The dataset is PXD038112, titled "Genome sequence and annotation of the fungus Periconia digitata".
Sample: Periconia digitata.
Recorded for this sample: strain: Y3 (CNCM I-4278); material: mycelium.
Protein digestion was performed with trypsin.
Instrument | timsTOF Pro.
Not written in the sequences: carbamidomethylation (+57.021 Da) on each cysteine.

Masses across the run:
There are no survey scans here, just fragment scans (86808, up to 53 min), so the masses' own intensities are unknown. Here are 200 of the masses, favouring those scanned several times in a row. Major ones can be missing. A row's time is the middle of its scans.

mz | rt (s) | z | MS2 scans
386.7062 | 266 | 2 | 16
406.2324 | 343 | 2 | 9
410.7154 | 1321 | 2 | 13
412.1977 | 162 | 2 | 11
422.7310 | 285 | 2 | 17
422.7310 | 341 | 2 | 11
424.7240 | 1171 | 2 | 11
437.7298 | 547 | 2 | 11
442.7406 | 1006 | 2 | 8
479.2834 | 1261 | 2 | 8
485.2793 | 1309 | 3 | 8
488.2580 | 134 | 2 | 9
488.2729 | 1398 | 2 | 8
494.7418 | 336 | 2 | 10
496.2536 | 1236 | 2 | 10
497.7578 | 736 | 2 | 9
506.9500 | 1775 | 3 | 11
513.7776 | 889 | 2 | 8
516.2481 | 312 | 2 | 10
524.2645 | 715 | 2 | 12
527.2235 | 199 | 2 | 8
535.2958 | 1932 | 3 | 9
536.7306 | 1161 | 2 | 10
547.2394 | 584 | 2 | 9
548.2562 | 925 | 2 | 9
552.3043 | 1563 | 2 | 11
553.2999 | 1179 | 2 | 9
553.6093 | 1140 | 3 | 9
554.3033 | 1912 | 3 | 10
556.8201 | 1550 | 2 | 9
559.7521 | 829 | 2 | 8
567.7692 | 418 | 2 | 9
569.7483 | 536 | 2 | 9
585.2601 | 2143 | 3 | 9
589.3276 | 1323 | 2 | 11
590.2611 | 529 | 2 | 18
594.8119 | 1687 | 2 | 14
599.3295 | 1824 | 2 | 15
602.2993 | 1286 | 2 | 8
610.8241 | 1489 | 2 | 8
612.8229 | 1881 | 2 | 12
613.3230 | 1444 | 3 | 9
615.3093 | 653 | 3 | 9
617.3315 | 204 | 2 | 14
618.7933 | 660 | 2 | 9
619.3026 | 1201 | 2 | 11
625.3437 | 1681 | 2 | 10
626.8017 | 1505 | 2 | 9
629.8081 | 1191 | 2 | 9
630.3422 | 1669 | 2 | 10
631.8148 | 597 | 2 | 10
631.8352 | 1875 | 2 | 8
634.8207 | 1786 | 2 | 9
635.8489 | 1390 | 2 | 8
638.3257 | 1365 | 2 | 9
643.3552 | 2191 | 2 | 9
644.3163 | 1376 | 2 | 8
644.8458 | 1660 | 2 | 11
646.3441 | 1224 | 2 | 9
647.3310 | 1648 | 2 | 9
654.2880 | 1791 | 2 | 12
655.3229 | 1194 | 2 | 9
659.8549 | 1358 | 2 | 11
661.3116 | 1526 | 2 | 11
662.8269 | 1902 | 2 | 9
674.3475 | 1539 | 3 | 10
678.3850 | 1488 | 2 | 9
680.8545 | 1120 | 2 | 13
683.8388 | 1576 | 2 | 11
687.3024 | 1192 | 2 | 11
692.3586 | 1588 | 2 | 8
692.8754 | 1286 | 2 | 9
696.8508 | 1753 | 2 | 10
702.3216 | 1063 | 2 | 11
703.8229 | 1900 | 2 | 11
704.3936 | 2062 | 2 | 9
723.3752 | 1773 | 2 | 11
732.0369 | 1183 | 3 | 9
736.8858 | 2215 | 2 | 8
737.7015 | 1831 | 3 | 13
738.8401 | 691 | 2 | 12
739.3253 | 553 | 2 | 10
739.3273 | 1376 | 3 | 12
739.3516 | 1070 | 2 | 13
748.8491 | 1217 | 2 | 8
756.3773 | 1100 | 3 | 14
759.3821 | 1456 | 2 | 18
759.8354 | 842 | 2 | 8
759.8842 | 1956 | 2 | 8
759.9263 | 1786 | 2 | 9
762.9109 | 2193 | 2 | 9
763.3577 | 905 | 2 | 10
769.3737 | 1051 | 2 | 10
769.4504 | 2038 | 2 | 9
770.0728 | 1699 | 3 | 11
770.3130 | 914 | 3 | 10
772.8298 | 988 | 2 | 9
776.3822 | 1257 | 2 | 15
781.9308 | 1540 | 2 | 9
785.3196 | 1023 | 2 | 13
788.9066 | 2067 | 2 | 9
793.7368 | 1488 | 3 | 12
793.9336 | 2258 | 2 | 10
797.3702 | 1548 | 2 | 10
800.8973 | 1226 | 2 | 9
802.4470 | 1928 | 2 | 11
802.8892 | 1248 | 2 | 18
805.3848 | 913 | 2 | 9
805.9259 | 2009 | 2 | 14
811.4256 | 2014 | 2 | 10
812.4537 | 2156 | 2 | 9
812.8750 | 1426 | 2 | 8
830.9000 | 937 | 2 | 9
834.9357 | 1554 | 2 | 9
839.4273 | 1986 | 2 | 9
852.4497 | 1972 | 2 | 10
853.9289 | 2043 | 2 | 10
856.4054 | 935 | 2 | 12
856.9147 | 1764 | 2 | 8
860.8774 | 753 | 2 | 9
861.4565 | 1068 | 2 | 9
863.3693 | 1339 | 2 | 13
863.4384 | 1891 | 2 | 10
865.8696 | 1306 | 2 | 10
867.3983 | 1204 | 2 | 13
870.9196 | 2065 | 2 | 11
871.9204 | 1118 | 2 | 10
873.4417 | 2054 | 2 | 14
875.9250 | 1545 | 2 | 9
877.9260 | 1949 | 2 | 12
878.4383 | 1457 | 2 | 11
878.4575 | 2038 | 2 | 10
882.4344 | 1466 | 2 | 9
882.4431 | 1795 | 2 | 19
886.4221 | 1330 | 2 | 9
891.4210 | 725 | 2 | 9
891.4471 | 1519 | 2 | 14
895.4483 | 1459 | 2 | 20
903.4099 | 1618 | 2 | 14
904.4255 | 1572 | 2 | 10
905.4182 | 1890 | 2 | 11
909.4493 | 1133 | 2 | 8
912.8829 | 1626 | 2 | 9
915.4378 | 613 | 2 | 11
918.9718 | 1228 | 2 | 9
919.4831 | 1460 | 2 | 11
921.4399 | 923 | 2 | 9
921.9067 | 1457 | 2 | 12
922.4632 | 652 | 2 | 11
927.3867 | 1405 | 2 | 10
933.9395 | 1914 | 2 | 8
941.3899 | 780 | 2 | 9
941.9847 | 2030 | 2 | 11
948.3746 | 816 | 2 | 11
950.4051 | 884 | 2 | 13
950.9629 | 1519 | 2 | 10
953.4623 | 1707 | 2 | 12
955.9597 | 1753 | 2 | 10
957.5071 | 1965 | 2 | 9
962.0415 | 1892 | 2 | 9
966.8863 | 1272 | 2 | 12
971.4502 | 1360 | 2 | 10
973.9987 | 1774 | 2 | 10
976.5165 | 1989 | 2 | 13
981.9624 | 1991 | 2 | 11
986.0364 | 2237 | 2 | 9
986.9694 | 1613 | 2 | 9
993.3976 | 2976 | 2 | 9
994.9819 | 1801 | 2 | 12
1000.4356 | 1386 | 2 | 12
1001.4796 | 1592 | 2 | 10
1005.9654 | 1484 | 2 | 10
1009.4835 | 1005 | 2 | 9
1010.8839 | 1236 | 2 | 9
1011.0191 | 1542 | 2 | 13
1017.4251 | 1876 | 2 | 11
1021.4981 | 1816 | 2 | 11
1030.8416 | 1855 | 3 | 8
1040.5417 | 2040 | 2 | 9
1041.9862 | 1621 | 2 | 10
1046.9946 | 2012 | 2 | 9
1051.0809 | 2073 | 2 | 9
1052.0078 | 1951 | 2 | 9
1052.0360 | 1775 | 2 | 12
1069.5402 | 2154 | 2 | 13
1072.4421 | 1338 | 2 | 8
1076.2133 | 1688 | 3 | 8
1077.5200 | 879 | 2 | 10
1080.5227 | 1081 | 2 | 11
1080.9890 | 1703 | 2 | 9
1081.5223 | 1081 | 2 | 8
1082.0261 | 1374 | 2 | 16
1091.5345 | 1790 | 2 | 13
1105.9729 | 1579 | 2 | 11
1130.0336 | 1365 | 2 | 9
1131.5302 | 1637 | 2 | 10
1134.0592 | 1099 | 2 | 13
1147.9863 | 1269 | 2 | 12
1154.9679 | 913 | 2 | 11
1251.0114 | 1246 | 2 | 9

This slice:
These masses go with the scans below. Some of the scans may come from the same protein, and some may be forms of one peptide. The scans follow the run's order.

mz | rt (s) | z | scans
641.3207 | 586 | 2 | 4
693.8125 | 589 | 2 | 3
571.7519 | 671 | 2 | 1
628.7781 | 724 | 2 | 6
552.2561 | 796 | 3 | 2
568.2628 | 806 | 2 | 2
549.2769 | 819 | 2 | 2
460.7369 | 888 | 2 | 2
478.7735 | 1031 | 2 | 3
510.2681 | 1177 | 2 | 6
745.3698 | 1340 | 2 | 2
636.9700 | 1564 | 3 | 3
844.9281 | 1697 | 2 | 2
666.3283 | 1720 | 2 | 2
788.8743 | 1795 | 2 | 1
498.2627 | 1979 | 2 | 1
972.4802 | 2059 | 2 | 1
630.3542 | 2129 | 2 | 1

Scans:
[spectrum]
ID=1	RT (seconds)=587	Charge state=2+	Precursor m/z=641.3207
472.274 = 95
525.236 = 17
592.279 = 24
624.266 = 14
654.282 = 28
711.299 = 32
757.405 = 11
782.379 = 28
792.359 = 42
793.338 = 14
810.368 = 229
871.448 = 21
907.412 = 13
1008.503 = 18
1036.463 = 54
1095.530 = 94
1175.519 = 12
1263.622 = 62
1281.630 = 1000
Hits:
1. SVSHNEGVPEKV - 99%
Source protein: Major facilitator superfamily (MFS) profile domain-containing protein (PDIGIT_LOCUS6730, A0A9W4XUT4)
Fragment assignments: 472.274 -> y4; 757.405 -> y7; 871.448 -> y8; 1008.503 -> y9; 1095.530 -> y10; 525.236 -> b5; 654.282 -> b6; 711.299 -> b7; 810.368 -> b8; 907.412 -> b9; 1036.463 -> b10; 792.359 -> b8-H2O; 793.338 -> b8-NH3; 1281.630 -> p

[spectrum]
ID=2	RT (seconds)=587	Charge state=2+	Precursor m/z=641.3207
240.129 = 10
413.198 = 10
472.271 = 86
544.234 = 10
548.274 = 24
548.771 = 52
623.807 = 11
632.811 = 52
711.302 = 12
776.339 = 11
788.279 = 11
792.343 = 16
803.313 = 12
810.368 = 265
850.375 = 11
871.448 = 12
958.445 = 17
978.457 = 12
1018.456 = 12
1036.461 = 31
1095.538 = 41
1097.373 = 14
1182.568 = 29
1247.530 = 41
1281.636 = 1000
Same precursor as scan 1 and at about the same time. The peaks in common include scan 1's b7, b8, b10, y4, y8 and y10.
Hits:
1. SVSHNEGVPEKV - 90%
Source protein: Major facilitator superfamily (MFS) profile domain-containing protein (PDIGIT_LOCUS6730, A0A9W4XUT4)
Fragment assignments: 472.271 -> y4; 871.448 -> y8; 1095.538 -> y10; 548.274 -> y10++; 711.302 -> b7; 810.368 -> b8; 1036.461 -> b10; 1018.456 -> b10-H2O; 632.811 -> p-NH3++; 1281.636 -> p

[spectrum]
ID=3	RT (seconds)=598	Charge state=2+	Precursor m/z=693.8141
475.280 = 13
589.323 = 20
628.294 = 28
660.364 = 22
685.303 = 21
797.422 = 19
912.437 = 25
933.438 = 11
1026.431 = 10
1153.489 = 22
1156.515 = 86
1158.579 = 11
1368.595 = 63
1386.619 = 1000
Hits:
1. MVDEDHANLQSK - 99%
Source protein: Major facilitator superfamily (MFS) profile domain-containing protein (PDIGIT_LOCUS6730, A0A9W4XUT4)
Fragment assignments: 475.280 -> y4; 589.323 -> y5; 660.364 -> y6; 797.422 -> y7; 912.437 -> y8; 1156.515 -> y10; 628.294 -> y11++; 1153.489 -> b10; 685.303 -> p-NH3++; 1386.619 -> p

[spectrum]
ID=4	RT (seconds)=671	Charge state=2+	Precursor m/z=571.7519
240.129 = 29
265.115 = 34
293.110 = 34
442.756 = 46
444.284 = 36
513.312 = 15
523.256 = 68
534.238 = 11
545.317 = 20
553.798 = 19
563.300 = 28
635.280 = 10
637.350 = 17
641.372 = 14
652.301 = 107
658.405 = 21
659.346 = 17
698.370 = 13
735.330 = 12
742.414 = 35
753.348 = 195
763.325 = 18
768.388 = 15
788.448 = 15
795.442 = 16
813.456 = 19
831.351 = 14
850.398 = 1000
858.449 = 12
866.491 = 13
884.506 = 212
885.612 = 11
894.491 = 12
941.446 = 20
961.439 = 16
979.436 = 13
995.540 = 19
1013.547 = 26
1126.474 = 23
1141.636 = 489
Hits:
1. YEPTENAYR - 99%
Source protein: 60S ribosomal protein L13 (PDIGIT_LOCUS13553, A0A9W4USL6)
Fragment assignments: 523.256 -> y4; 652.301 -> y5; 753.348 -> y6; 850.398 -> y7; 979.436 -> y8; 293.110 -> b2; 635.280 -> y5-NH3; 735.330 -> y6-H2O; 961.439 -> y8-H2O; 265.115 -> a2

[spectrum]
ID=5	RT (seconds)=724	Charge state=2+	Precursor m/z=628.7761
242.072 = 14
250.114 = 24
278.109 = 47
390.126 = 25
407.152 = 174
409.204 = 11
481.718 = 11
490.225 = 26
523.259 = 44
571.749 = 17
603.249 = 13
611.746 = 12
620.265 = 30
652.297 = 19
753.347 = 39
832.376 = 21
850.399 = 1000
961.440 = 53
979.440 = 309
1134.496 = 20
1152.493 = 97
Relative to scan 4, this peptide measures about 114.05 Da heavier. Recurring here: scan 4's y4, y5, y6, y7 and y8. Shifted by that mass: that scan's b2 to 407.152 (b3 here).
Hits:
1. NYEPTENAYR - 99%
Source protein: 60S ribosomal protein L13 (PDIGIT_LOCUS13553, A0A9W4USL6)
Fragment assignments: 523.259 -> y4; 652.297 -> y5; 753.347 -> y6; 850.399 -> y7; 979.440 -> y8; 490.225 -> y8++; 571.749 -> y9++; 278.109 -> b2; 407.152 -> b3; 961.440 -> y8-H2O; 390.126 -> b3-NH3; 250.114 -> a2; 620.265 -> p-NH3++

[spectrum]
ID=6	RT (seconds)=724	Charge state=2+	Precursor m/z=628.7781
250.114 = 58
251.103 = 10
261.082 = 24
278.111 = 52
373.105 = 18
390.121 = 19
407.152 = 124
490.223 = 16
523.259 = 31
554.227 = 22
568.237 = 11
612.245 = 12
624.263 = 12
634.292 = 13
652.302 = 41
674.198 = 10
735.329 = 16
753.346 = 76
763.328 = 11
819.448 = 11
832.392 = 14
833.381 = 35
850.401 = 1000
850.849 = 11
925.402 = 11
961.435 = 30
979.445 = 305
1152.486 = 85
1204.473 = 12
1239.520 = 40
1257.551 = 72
The same precursor as scan 5 and at about the same time. The peaks in common include scan 5's b2, b3, y4, y5, y6, y7, y8 and y8++.
Hits:
1. NYEPTENAYR - 99%
Source protein: 60S ribosomal protein L13 (PDIGIT_LOCUS13553, A0A9W4USL6)
Fragment assignments: 523.259 -> y4; 652.302 -> y5; 753.346 -> y6; 850.401 -> y7; 979.445 -> y8; 490.223 -> y8++; 278.111 -> b2; 407.152 -> b3; 634.292 -> y5-H2O; 735.329 -> y6-H2O; 832.392 -> y7-H2O; 833.381 -> y7-NH3; 961.435 -> y8-H2O; 261.082 -> b2-NH3; 390.121 -> b3-NH3; 250.114 -> a2

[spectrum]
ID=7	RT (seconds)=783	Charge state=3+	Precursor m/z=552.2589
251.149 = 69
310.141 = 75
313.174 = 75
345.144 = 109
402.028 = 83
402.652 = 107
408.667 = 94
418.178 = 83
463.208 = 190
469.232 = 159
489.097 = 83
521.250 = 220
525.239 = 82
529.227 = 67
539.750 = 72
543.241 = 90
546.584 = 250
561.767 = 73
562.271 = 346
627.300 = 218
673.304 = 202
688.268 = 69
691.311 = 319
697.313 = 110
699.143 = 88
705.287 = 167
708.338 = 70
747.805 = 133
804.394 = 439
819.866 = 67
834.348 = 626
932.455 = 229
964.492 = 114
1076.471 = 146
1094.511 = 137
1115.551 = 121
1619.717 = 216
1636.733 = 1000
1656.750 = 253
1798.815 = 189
Hits:
1. QCIHPSQIEVCQR - 99%
Source protein: HpcH/HpaI aldolase/citrate lyase domain-containing protein (PDIGIT_LOCUS1773, A0A9W4U5F9)
Fragment assignments: 463.208 -> y3; 562.271 -> y4; 691.311 -> y5; 804.394 -> y6; 932.455 -> y7; 627.300 -> y10++; 673.304 -> y5-H2O; 834.348 -> b7-NH3; 1076.471 -> b9-NH3; 546.584 -> p-NH3+++; 251.149 -> internal IH

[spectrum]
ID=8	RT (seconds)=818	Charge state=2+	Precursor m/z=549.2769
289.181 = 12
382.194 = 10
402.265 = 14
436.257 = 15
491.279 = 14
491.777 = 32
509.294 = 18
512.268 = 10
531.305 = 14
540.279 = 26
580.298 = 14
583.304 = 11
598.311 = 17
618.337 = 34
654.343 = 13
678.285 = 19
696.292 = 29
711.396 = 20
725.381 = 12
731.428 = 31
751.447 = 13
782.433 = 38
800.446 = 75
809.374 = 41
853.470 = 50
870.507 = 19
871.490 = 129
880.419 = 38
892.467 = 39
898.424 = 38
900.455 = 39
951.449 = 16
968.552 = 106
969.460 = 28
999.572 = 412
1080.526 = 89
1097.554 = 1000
Hits:
1. KAS[Phospho]LSEIAAK - 98%
Source protein: Major facilitator superfamily (MFS) profile domain-containing protein (PDIGIT_LOCUS6730, A0A9W4XUT4)
Fragment assignments: 289.181 -> y3; 402.265 -> y4; 531.305 -> y5; 618.337 -> y6; 731.428 -> y7; 898.424 -> y8; 969.460 -> y9; 696.292 -> b6; 809.374 -> b7; 880.419 -> b8; 951.449 -> b9; 800.446 -> y8-H3PO4; 871.490 -> y9-H3PO4; 598.311 -> b6-H3PO4; 678.285 -> b6-H2O; 711.396 -> b7-H3PO4; 782.433 -> b8-H3PO4; 853.470 -> b9-H3PO4; 540.279 -> p-H2O++; 1097.554 -> p

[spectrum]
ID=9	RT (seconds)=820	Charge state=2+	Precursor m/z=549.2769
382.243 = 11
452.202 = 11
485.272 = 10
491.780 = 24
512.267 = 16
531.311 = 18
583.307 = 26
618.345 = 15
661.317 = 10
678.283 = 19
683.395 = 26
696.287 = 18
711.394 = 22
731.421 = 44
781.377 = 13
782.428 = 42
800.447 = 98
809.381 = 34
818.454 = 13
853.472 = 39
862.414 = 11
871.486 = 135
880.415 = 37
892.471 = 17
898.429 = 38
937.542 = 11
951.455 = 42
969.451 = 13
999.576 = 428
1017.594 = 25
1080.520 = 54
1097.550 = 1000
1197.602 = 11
The same precursor as scan 8 and at about the same time. The peaks in common include scan 8's b7, b8, b9, y5, y6, y7, y8 and y9.
Hits:
1. KAS[Phospho]LSEIAAK - 98%
Source protein: Major facilitator superfamily (MFS) profile domain-containing protein (PDIGIT_LOCUS6730, A0A9W4XUT4)
Fragment assignments: 531.311 -> y5; 618.345 -> y6; 731.421 -> y7; 898.429 -> y8; 969.451 -> y9; 696.287 -> b6; 809.381 -> b7; 880.415 -> b8; 951.455 -> b9; 800.447 -> y8-H3PO4; 871.486 -> y9-H3PO4; 382.243 -> b4-H3PO4; 678.283 -> b6-H2O; 711.394 -> b7-H3PO4; 782.428 -> b8-H3PO4; 862.414 -> b8-H2O; 853.472 -> b9-H3PO4; 1097.550 -> p

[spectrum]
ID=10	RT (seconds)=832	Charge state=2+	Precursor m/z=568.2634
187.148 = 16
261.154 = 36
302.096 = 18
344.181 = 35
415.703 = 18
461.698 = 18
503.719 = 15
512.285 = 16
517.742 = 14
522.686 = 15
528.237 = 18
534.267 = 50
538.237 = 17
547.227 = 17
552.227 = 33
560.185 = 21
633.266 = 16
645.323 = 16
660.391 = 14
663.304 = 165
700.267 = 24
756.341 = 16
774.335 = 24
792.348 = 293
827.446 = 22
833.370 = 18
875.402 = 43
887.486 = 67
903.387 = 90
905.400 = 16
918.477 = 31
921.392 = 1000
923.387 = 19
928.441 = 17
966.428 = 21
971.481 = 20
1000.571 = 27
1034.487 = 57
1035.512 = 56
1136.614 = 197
Hits:
1. TLEEECLGGK - 99%
Source protein: HpcH/HpaI aldolase/citrate lyase domain-containing protein (PDIGIT_LOCUS1773, A0A9W4U5F9)
Fragment assignments: 261.154 -> y3; 534.267 -> y5; 663.304 -> y6; 792.348 -> y7; 921.392 -> y8; 1034.487 -> y9; 517.742 -> y9++; 344.181 -> b3; 774.335 -> y7-H2O; 903.387 -> y8-H2O

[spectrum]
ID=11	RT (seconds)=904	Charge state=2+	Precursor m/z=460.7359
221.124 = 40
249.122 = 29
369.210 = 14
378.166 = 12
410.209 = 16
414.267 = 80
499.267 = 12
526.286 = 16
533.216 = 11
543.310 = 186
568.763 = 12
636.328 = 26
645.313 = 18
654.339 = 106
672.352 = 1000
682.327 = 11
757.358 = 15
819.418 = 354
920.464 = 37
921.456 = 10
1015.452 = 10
Hits:
1. TFEEGPIK - 99%
Source protein: 60S ribosomal protein L13 (PDIGIT_LOCUS13553, A0A9W4USL6)
Fragment assignments: 414.267 -> y4; 543.310 -> y5; 672.352 -> y6; 819.418 -> y7; 410.209 -> y7++; 249.122 -> b2; 378.166 -> b3; 526.286 -> y5-NH3; 654.339 -> y6-H2O; 221.124 -> a2; 920.464 -> p

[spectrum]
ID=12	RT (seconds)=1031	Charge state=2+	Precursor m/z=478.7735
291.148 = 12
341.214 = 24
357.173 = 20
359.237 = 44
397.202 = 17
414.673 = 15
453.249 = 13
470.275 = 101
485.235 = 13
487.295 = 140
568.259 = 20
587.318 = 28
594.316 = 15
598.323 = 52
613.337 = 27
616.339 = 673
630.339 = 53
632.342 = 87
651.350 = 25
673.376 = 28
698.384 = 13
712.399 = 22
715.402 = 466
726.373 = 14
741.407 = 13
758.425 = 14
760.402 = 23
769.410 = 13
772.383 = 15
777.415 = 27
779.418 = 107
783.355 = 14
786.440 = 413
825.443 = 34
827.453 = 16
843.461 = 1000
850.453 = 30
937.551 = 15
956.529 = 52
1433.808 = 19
Hits:
1. IQVEQALR - 99%
Source protein: LYR motif-containing protein Cup1-like N-terminal domain-containing protein (PDIGIT_LOCUS4338, A0A9W4U7S4)
Fragment assignments: 359.237 -> y3; 487.295 -> y4; 616.339 -> y5; 715.402 -> y6; 843.461 -> y7; 341.214 -> b3; 598.323 -> b5; 470.275 -> y4-NH3; 698.384 -> y6-NH3; 825.443 -> y7-H2O; 651.350 -> b6-H2O; 357.173 -> internal QVE; 485.235 -> internal QVEQ

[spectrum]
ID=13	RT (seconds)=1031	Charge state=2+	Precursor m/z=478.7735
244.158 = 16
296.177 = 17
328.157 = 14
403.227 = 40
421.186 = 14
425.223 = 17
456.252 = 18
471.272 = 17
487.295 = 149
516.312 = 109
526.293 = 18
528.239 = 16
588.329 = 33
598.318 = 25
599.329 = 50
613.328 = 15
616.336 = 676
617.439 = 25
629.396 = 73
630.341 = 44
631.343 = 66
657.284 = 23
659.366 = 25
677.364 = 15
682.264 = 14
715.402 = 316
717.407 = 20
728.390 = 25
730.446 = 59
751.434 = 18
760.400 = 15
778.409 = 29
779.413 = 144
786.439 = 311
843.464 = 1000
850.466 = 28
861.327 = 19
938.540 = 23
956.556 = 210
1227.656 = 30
The same precursor as scan 12 and at about the same time. Shared peaks include scan 12's b5, y4, y5, y6 and y7.
Hits:
1. IQVEQALR - 95%
Source protein: LYR motif-containing protein Cup1-like N-terminal domain-containing protein (PDIGIT_LOCUS4338, A0A9W4U7S4)
Fragment assignments: 487.295 -> y4; 616.336 -> y5; 715.402 -> y6; 843.464 -> y7; 598.318 -> b5

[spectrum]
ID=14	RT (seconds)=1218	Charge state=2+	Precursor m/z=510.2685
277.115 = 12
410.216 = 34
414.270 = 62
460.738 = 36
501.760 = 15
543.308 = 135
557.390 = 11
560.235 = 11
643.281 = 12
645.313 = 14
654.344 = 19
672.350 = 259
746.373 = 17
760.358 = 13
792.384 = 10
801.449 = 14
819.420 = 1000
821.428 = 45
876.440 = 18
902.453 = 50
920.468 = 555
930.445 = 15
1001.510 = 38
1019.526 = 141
Relative to scan 11, this peptide measures about 99.07 Da heavier. Recurring here: that scan's y4, y5, y6, y7 and y7++.
Hits:
1. VTFEEGPIK - 99%
Source protein: 60S ribosomal protein L13 (PDIGIT_LOCUS13553, A0A9W4USL6)
Fragment assignments: 414.270 -> y4; 543.308 -> y5; 672.350 -> y6; 819.420 -> y7; 410.216 -> y7++; 920.468 -> y8; 460.738 -> y8++; 760.358 -> b7; 654.344 -> y6-H2O; 902.453 -> y8-H2O; 501.760 -> p-NH3++; 277.115 -> internal FE

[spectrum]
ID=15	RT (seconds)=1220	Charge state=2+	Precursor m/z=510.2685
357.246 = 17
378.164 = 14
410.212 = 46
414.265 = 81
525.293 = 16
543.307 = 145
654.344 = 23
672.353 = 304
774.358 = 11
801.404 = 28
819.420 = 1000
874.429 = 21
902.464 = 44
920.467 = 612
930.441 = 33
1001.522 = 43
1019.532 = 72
The same precursor as scan 14 and at about the same time. Shared peaks include that scan's y4, y5, y6, y7, y7++ and y8.
Hits:
1. VTFEEGPIK - 99%
Source protein: 60S ribosomal protein L13 (PDIGIT_LOCUS13553, A0A9W4USL6)
Fragment assignments: 357.246 -> y3; 414.265 -> y4; 543.307 -> y5; 672.353 -> y6; 819.420 -> y7; 410.212 -> y7++; 920.467 -> y8; 525.293 -> y5-H2O; 654.344 -> y6-H2O; 801.404 -> y7-H2O; 902.464 -> y8-H2O; 1019.532 -> p; 378.164 -> internal TFE

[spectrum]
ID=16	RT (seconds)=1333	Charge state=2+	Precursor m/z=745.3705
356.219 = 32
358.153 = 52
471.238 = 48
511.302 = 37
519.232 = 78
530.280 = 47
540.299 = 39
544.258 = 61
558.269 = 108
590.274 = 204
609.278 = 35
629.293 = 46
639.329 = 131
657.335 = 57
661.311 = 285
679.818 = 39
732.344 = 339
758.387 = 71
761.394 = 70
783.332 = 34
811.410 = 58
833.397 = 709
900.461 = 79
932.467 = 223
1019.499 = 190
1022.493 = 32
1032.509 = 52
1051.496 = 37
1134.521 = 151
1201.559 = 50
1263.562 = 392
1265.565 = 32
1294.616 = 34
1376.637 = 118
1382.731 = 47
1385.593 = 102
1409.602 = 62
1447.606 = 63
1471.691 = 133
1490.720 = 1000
Hits:
1. LLEDSVTAAAQDEK - 99%
Source protein: Cytochrome P450 (PDIGIT_LOCUS11460, A0A9W4XXR6)
Fragment assignments: 519.232 -> y4; 590.274 -> y5; 661.311 -> y6; 732.344 -> y7; 833.397 -> y8; 932.467 -> y9; 1019.499 -> y10; 1134.521 -> y11; 1263.562 -> y12; 1376.637 -> y13; 356.219 -> b3; 471.238 -> b4; 558.269 -> b5; 657.335 -> b6; 758.387 -> b7; 900.461 -> b9; 679.818 -> y13-H2O++; 639.329 -> b6-H2O; 811.410 -> b8-H2O; 530.280 -> a5

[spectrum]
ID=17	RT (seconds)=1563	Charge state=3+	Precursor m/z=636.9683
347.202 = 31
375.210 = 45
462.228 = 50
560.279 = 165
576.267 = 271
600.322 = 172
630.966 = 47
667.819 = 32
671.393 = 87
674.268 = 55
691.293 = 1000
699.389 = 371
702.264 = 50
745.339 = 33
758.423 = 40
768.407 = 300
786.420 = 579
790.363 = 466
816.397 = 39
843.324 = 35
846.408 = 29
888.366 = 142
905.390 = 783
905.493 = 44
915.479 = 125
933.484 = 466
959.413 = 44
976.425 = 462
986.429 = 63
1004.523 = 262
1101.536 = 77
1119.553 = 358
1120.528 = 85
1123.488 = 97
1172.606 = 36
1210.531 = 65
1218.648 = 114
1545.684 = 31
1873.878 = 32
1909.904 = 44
Hits:
1. AFRPQVSFADVDNDTAR - 99%
Source protein: Major facilitator superfamily (MFS) profile domain-containing protein (PDIGIT_LOCUS6730, A0A9W4XUT4)
Fragment assignments: 347.202 -> y3; 462.228 -> y4; 576.267 -> y5; 691.293 -> y6; 790.363 -> y7; 905.390 -> y8; 976.425 -> y9; 1123.488 -> y10; 1210.531 -> y11; 375.210 -> b3; 600.322 -> b5; 699.389 -> b6; 786.420 -> b7; 933.484 -> b8; 1004.523 -> b9; 1119.553 -> b10; 560.279 -> b10++; 674.268 -> y6-NH3; 888.366 -> y8-NH3; 768.407 -> b7-H2O; 915.479 -> b8-H2O; 1101.536 -> b10-H2O; 1545.684 -> b14-NH3; 671.393 -> a6; 758.423 -> a7; 905.493 -> a8; 630.966 -> p-H2O+++

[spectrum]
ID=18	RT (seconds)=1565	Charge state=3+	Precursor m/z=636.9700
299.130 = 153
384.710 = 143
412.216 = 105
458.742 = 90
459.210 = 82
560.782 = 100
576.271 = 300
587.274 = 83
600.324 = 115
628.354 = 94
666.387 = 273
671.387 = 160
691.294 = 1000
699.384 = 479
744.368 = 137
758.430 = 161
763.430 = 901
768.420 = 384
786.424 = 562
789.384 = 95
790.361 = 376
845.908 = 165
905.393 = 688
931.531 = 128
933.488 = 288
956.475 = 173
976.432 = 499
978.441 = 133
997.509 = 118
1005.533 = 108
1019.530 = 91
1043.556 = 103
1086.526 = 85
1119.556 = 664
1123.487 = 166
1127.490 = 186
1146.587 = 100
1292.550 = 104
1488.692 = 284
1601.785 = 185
The same precursor as scan 17 and at about the same time. The peaks in common include that scan's b8, b10, y5, y6, y7, y8, y9 and y10.
Hits:
1. AFRPQVSFADVDNDTAR - 99%
Source protein: Major facilitator superfamily (MFS) profile domain-containing protein (PDIGIT_LOCUS6730, A0A9W4XUT4)
Fragment assignments: 576.271 -> y5; 691.294 -> y6; 790.361 -> y7; 905.393 -> y8; 976.432 -> y9; 1123.487 -> y10; 845.908 -> y15++; 600.324 -> b5; 699.384 -> b6; 786.424 -> b7; 933.488 -> b8; 1119.556 -> b10; 768.420 -> b7-H2O; 384.710 -> b7-H2O++; 458.742 -> b8-NH3++; 758.430 -> a7; 412.216 -> internal PQVS

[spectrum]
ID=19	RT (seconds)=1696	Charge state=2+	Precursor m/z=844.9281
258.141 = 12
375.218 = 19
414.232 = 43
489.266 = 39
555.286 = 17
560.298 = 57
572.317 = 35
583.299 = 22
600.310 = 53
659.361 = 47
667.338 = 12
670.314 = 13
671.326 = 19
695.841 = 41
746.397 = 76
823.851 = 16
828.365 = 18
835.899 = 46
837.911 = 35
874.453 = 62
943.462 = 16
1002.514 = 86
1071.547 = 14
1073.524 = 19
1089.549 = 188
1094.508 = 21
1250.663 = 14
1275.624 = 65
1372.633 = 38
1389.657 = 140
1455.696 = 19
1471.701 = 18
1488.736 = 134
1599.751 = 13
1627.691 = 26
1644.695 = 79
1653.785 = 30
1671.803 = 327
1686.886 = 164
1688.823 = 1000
Hits:
1. SLVNWSQQSVANVEK - 99%
Source protein: SEC7 domain-containing protein (PDIGIT_LOCUS282, A0A9W4U0N3)
Fragment assignments: 375.218 -> y3; 489.266 -> y4; 560.298 -> y5; 659.361 -> y6; 746.397 -> y7; 874.453 -> y8; 1002.514 -> y9; 1089.549 -> y10; 1275.624 -> y11; 1389.657 -> y12; 1488.736 -> y13; 414.232 -> b4; 600.310 -> b5; 943.462 -> b8; 258.141 -> y2-H2O; 1071.547 -> y10-H2O; 1372.633 -> y12-NH3; 1471.701 -> y13-NH3; 670.314 -> b6-NH3; 572.317 -> a5

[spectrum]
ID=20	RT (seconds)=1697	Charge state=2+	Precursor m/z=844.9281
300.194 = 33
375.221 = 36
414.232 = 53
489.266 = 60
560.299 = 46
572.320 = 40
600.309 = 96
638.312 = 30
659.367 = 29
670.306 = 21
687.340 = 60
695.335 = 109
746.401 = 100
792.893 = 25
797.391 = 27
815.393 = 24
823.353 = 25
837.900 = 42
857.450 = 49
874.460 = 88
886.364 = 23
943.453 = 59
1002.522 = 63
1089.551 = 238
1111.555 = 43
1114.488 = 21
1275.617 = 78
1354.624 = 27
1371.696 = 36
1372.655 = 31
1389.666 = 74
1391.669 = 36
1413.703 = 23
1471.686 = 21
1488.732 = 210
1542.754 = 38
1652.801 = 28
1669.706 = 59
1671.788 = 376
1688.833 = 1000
The same precursor as scan 19 and at about the same time. Shared peaks include scan 19's y6, y7, y8, y9, y10, y11, y12 and y13.
Hits:
1. SLVNWSQQSVANVEK - 99%
Source protein: SEC7 domain-containing protein (PDIGIT_LOCUS282, A0A9W4U0N3)
Fragment assignments: 375.221 -> y3; 489.266 -> y4; 560.299 -> y5; 659.367 -> y6; 746.401 -> y7; 874.460 -> y8; 1002.522 -> y9; 1089.551 -> y10; 1275.617 -> y11; 638.312 -> y11++; 1389.666 -> y12; 695.335 -> y12++; 1488.732 -> y13; 300.194 -> b3; 414.232 -> b4; 600.309 -> b5; 687.340 -> b6; 815.393 -> b7; 943.453 -> b8; 1413.703 -> b13; 1542.754 -> b14; 1372.655 -> y12-NH3; 1471.686 -> y13-NH3; 792.893 -> y14-NH3++; 670.306 -> b6-NH3; 797.391 -> b7-H2O; 1111.555 -> b10-H2O

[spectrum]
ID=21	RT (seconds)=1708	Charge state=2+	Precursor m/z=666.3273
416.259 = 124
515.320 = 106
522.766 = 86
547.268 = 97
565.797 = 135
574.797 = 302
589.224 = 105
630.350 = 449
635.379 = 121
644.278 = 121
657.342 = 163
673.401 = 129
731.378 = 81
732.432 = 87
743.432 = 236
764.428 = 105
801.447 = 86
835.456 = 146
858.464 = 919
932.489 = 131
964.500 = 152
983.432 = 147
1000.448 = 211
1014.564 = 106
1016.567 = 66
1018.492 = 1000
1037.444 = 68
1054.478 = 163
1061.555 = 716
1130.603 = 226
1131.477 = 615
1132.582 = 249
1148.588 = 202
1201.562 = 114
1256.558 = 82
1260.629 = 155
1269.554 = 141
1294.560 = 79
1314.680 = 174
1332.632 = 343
Hits:
1. AELCDIDVAAVR - 99%
Source protein: HpcH/HpaI aldolase/citrate lyase domain-containing protein (PDIGIT_LOCUS1773, A0A9W4U5F9)
Fragment assignments: 416.259 -> y4; 515.320 -> y5; 630.350 -> y6; 743.432 -> y7; 858.464 -> y8; 1018.492 -> y9; 1260.629 -> y11; 589.224 -> b5

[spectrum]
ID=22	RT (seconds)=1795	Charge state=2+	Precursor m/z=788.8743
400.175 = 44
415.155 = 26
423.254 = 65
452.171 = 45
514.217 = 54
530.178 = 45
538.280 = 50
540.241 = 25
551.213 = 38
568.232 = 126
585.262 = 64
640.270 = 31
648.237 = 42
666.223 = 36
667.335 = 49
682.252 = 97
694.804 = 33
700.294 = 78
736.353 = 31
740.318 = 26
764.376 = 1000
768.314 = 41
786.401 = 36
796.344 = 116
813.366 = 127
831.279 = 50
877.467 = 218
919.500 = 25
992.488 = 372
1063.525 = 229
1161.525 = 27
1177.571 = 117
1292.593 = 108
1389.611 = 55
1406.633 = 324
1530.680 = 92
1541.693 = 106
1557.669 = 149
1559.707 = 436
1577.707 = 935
Hits:
1. GINDNADLPEDYLK - 99%
Source protein: SEC7 domain-containing protein (PDIGIT_LOCUS282, A0A9W4U0N3)
Fragment assignments: 423.254 -> y3; 538.280 -> y4; 667.335 -> y5; 764.376 -> y6; 877.467 -> y7; 992.488 -> y8; 1063.525 -> y9; 1177.571 -> y10; 1292.593 -> y11; 1406.633 -> y12; 400.175 -> b4; 514.217 -> b5; 585.262 -> b6; 700.294 -> b7; 813.366 -> b8; 1389.611 -> y12-NH3; 694.804 -> y12-H2O++; 568.232 -> b6-NH3; 796.344 -> b8-NH3; 415.155 -> internal NDNA

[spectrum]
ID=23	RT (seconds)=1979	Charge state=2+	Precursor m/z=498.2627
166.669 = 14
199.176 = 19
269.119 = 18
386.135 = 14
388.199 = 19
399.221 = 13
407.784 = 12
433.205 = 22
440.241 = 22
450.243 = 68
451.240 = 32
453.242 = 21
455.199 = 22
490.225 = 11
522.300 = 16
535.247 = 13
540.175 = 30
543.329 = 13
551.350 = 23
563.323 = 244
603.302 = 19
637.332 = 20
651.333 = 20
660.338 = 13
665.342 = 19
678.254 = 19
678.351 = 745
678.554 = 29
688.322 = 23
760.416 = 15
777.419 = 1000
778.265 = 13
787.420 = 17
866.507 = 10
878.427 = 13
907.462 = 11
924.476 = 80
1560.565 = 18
Hits:
1. AFVDLFQR - 99%
Source protein: SEC7 domain-containing protein (PDIGIT_LOCUS282, A0A9W4U0N3)
Fragment assignments: 450.243 -> y3; 563.323 -> y4; 678.351 -> y5; 777.419 -> y6; 924.476 -> y7; 433.205 -> b4; 660.338 -> y5-H2O; 907.462 -> y7-NH3

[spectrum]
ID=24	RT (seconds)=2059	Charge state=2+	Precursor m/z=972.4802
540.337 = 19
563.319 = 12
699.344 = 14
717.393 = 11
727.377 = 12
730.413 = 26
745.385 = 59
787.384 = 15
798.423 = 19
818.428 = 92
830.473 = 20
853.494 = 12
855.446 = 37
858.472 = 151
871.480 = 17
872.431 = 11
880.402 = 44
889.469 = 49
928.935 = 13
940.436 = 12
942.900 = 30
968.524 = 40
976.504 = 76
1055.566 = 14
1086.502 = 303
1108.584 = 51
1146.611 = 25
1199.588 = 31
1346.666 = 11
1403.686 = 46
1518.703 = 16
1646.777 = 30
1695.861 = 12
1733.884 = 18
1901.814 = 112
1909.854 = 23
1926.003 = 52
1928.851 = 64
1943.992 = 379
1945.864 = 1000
Hits:
1. ALIQDGFIPSDSPEDIAR - 90%
Source protein: SEC7 domain-containing protein (PDIGIT_LOCUS282, A0A9W4U0N3)
Fragment assignments: 787.384 -> y7; 1086.502 -> y10; 1199.588 -> y11; 1346.666 -> y12; 1403.686 -> y13; 1518.703 -> y14; 1646.777 -> y15; 745.385 -> b7; 858.472 -> b8; 727.377 -> b7-H2O; 717.393 -> a7; 830.473 -> a8

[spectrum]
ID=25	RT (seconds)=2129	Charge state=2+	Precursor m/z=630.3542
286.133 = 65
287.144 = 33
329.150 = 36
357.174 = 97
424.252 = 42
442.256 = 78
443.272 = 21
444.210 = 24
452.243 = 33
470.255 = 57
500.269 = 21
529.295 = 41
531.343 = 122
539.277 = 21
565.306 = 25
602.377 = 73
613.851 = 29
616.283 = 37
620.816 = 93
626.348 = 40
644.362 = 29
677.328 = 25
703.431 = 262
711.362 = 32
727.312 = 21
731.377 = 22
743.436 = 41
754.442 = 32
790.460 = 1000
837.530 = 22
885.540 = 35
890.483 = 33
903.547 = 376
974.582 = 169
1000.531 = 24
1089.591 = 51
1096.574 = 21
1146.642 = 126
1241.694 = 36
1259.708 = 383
Hits:
1. LGDALSTALSAIK - 99%
Source protein: SEC7 domain-containing protein (PDIGIT_LOCUS282, A0A9W4U0N3)
Fragment assignments: 531.343 -> y5; 602.377 -> y6; 703.431 -> y7; 790.460 -> y8; 903.547 -> y9; 974.582 -> y10; 1089.591 -> y11; 1146.642 -> y12; 286.133 -> b3; 357.174 -> b4; 470.255 -> b5; 1000.531 -> b11; 885.540 -> y9-H2O; 443.272 -> y9-H2O++; 565.306 -> y12-NH3++; 452.243 -> b5-H2O; 539.277 -> b6-H2O; 711.362 -> b8-H2O; 1259.708 -> p

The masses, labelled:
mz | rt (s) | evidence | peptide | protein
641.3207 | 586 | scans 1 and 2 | SVSHNEGVPEKV | Major facilitator superfamily (MFS) profile domain-containing protein (A0A9W4XUT4)
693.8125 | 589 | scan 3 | MVDEDHANLQSK | Major facilitator superfamily (MFS) profile domain-containing protein (A0A9W4XUT4)
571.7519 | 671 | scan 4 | YEPTENAYR | 60S ribosomal protein L13 (A0A9W4USL6)
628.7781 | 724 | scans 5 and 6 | NYEPTENAYR | 60S ribosomal protein L13 (A0A9W4USL6)
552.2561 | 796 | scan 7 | QCIHPSQIEVCQR | HpcH/HpaI aldolase/citrate lyase domain-containing protein (A0A9W4U5F9)
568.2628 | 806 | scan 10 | TLEEECLGGK | HpcH/HpaI aldolase/citrate lyase domain-containing protein (A0A9W4U5F9)
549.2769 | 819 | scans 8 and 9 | KAS[Phospho]LSEIAAK | Major facilitator superfamily (MFS) profile domain-containing protein (A0A9W4XUT4)
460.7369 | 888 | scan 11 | TFEEGPIK | 60S ribosomal protein L13 (A0A9W4USL6)
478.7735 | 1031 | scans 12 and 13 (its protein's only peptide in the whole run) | IQVEQALR | LYR motif-containing protein Cup1-like N-terminal domain-containing protein (A0A9W4U7S4) (rests on one peptide)
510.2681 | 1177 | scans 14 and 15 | VTFEEGPIK | 60S ribosomal protein L13 (A0A9W4USL6)
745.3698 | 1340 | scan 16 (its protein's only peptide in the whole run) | LLEDSVTAAAQDEK | Cytochrome P450 (A0A9W4XXR6) (rests on one peptide)
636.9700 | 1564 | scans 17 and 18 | AFRPQVSFADVDNDTAR | Major facilitator superfamily (MFS) profile domain-containing protein (A0A9W4XUT4)
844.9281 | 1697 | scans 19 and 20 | SLVNWSQQSVANVEK | SEC7 domain-containing protein (A0A9W4U0N3)
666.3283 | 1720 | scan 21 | AELCDIDVAAVR | HpcH/HpaI aldolase/citrate lyase domain-containing protein (A0A9W4U5F9)
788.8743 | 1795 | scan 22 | GINDNADLPEDYLK | SEC7 domain-containing protein (A0A9W4U0N3)
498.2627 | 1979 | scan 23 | AFVDLFQR | SEC7 domain-containing protein (A0A9W4U0N3)
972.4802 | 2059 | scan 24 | ALIQDGFIPSDSPEDIAR | SEC7 domain-containing protein (A0A9W4U0N3)
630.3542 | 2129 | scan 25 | LGDALSTALSAIK | SEC7 domain-containing protein (A0A9W4U0N3)

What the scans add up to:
- Scans 1, 2, 3, 8, 9, 17 and 18: 4 peptides of Major facilitator superfamily (MFS) profile domain-containing protein (PDIGIT_LOCUS6730, A0A9W4XUT4). These scans cover residues 427-438, 484-510 and 516-527 of its 527 residues.
- Scans 4, 5, 6, 11, 14 and 15: 4 peptides of 60S ribosomal protein L13 (PDIGIT_LOCUS13553, A0A9W4USL6). These scans cover residues 164-182 of its 213 residues.
- Scans 7, 10 and 21: 3 peptides of HpcH/HpaI aldolase/citrate lyase domain-containing protein (PDIGIT_LOCUS1773, A0A9W4U5F9). These scans cover residues 222-231, 239-251 and 303-314 of its 323 residues.
- Scans 19, 20, 22, 23, 24 and 25: 5 peptides of SEC7 domain-containing protein (PDIGIT_LOCUS282, A0A9W4U0N3). These scans cover residues 150-162, 701-715, 791-808, 930-943 and 1629-1636 of its 1987 residues.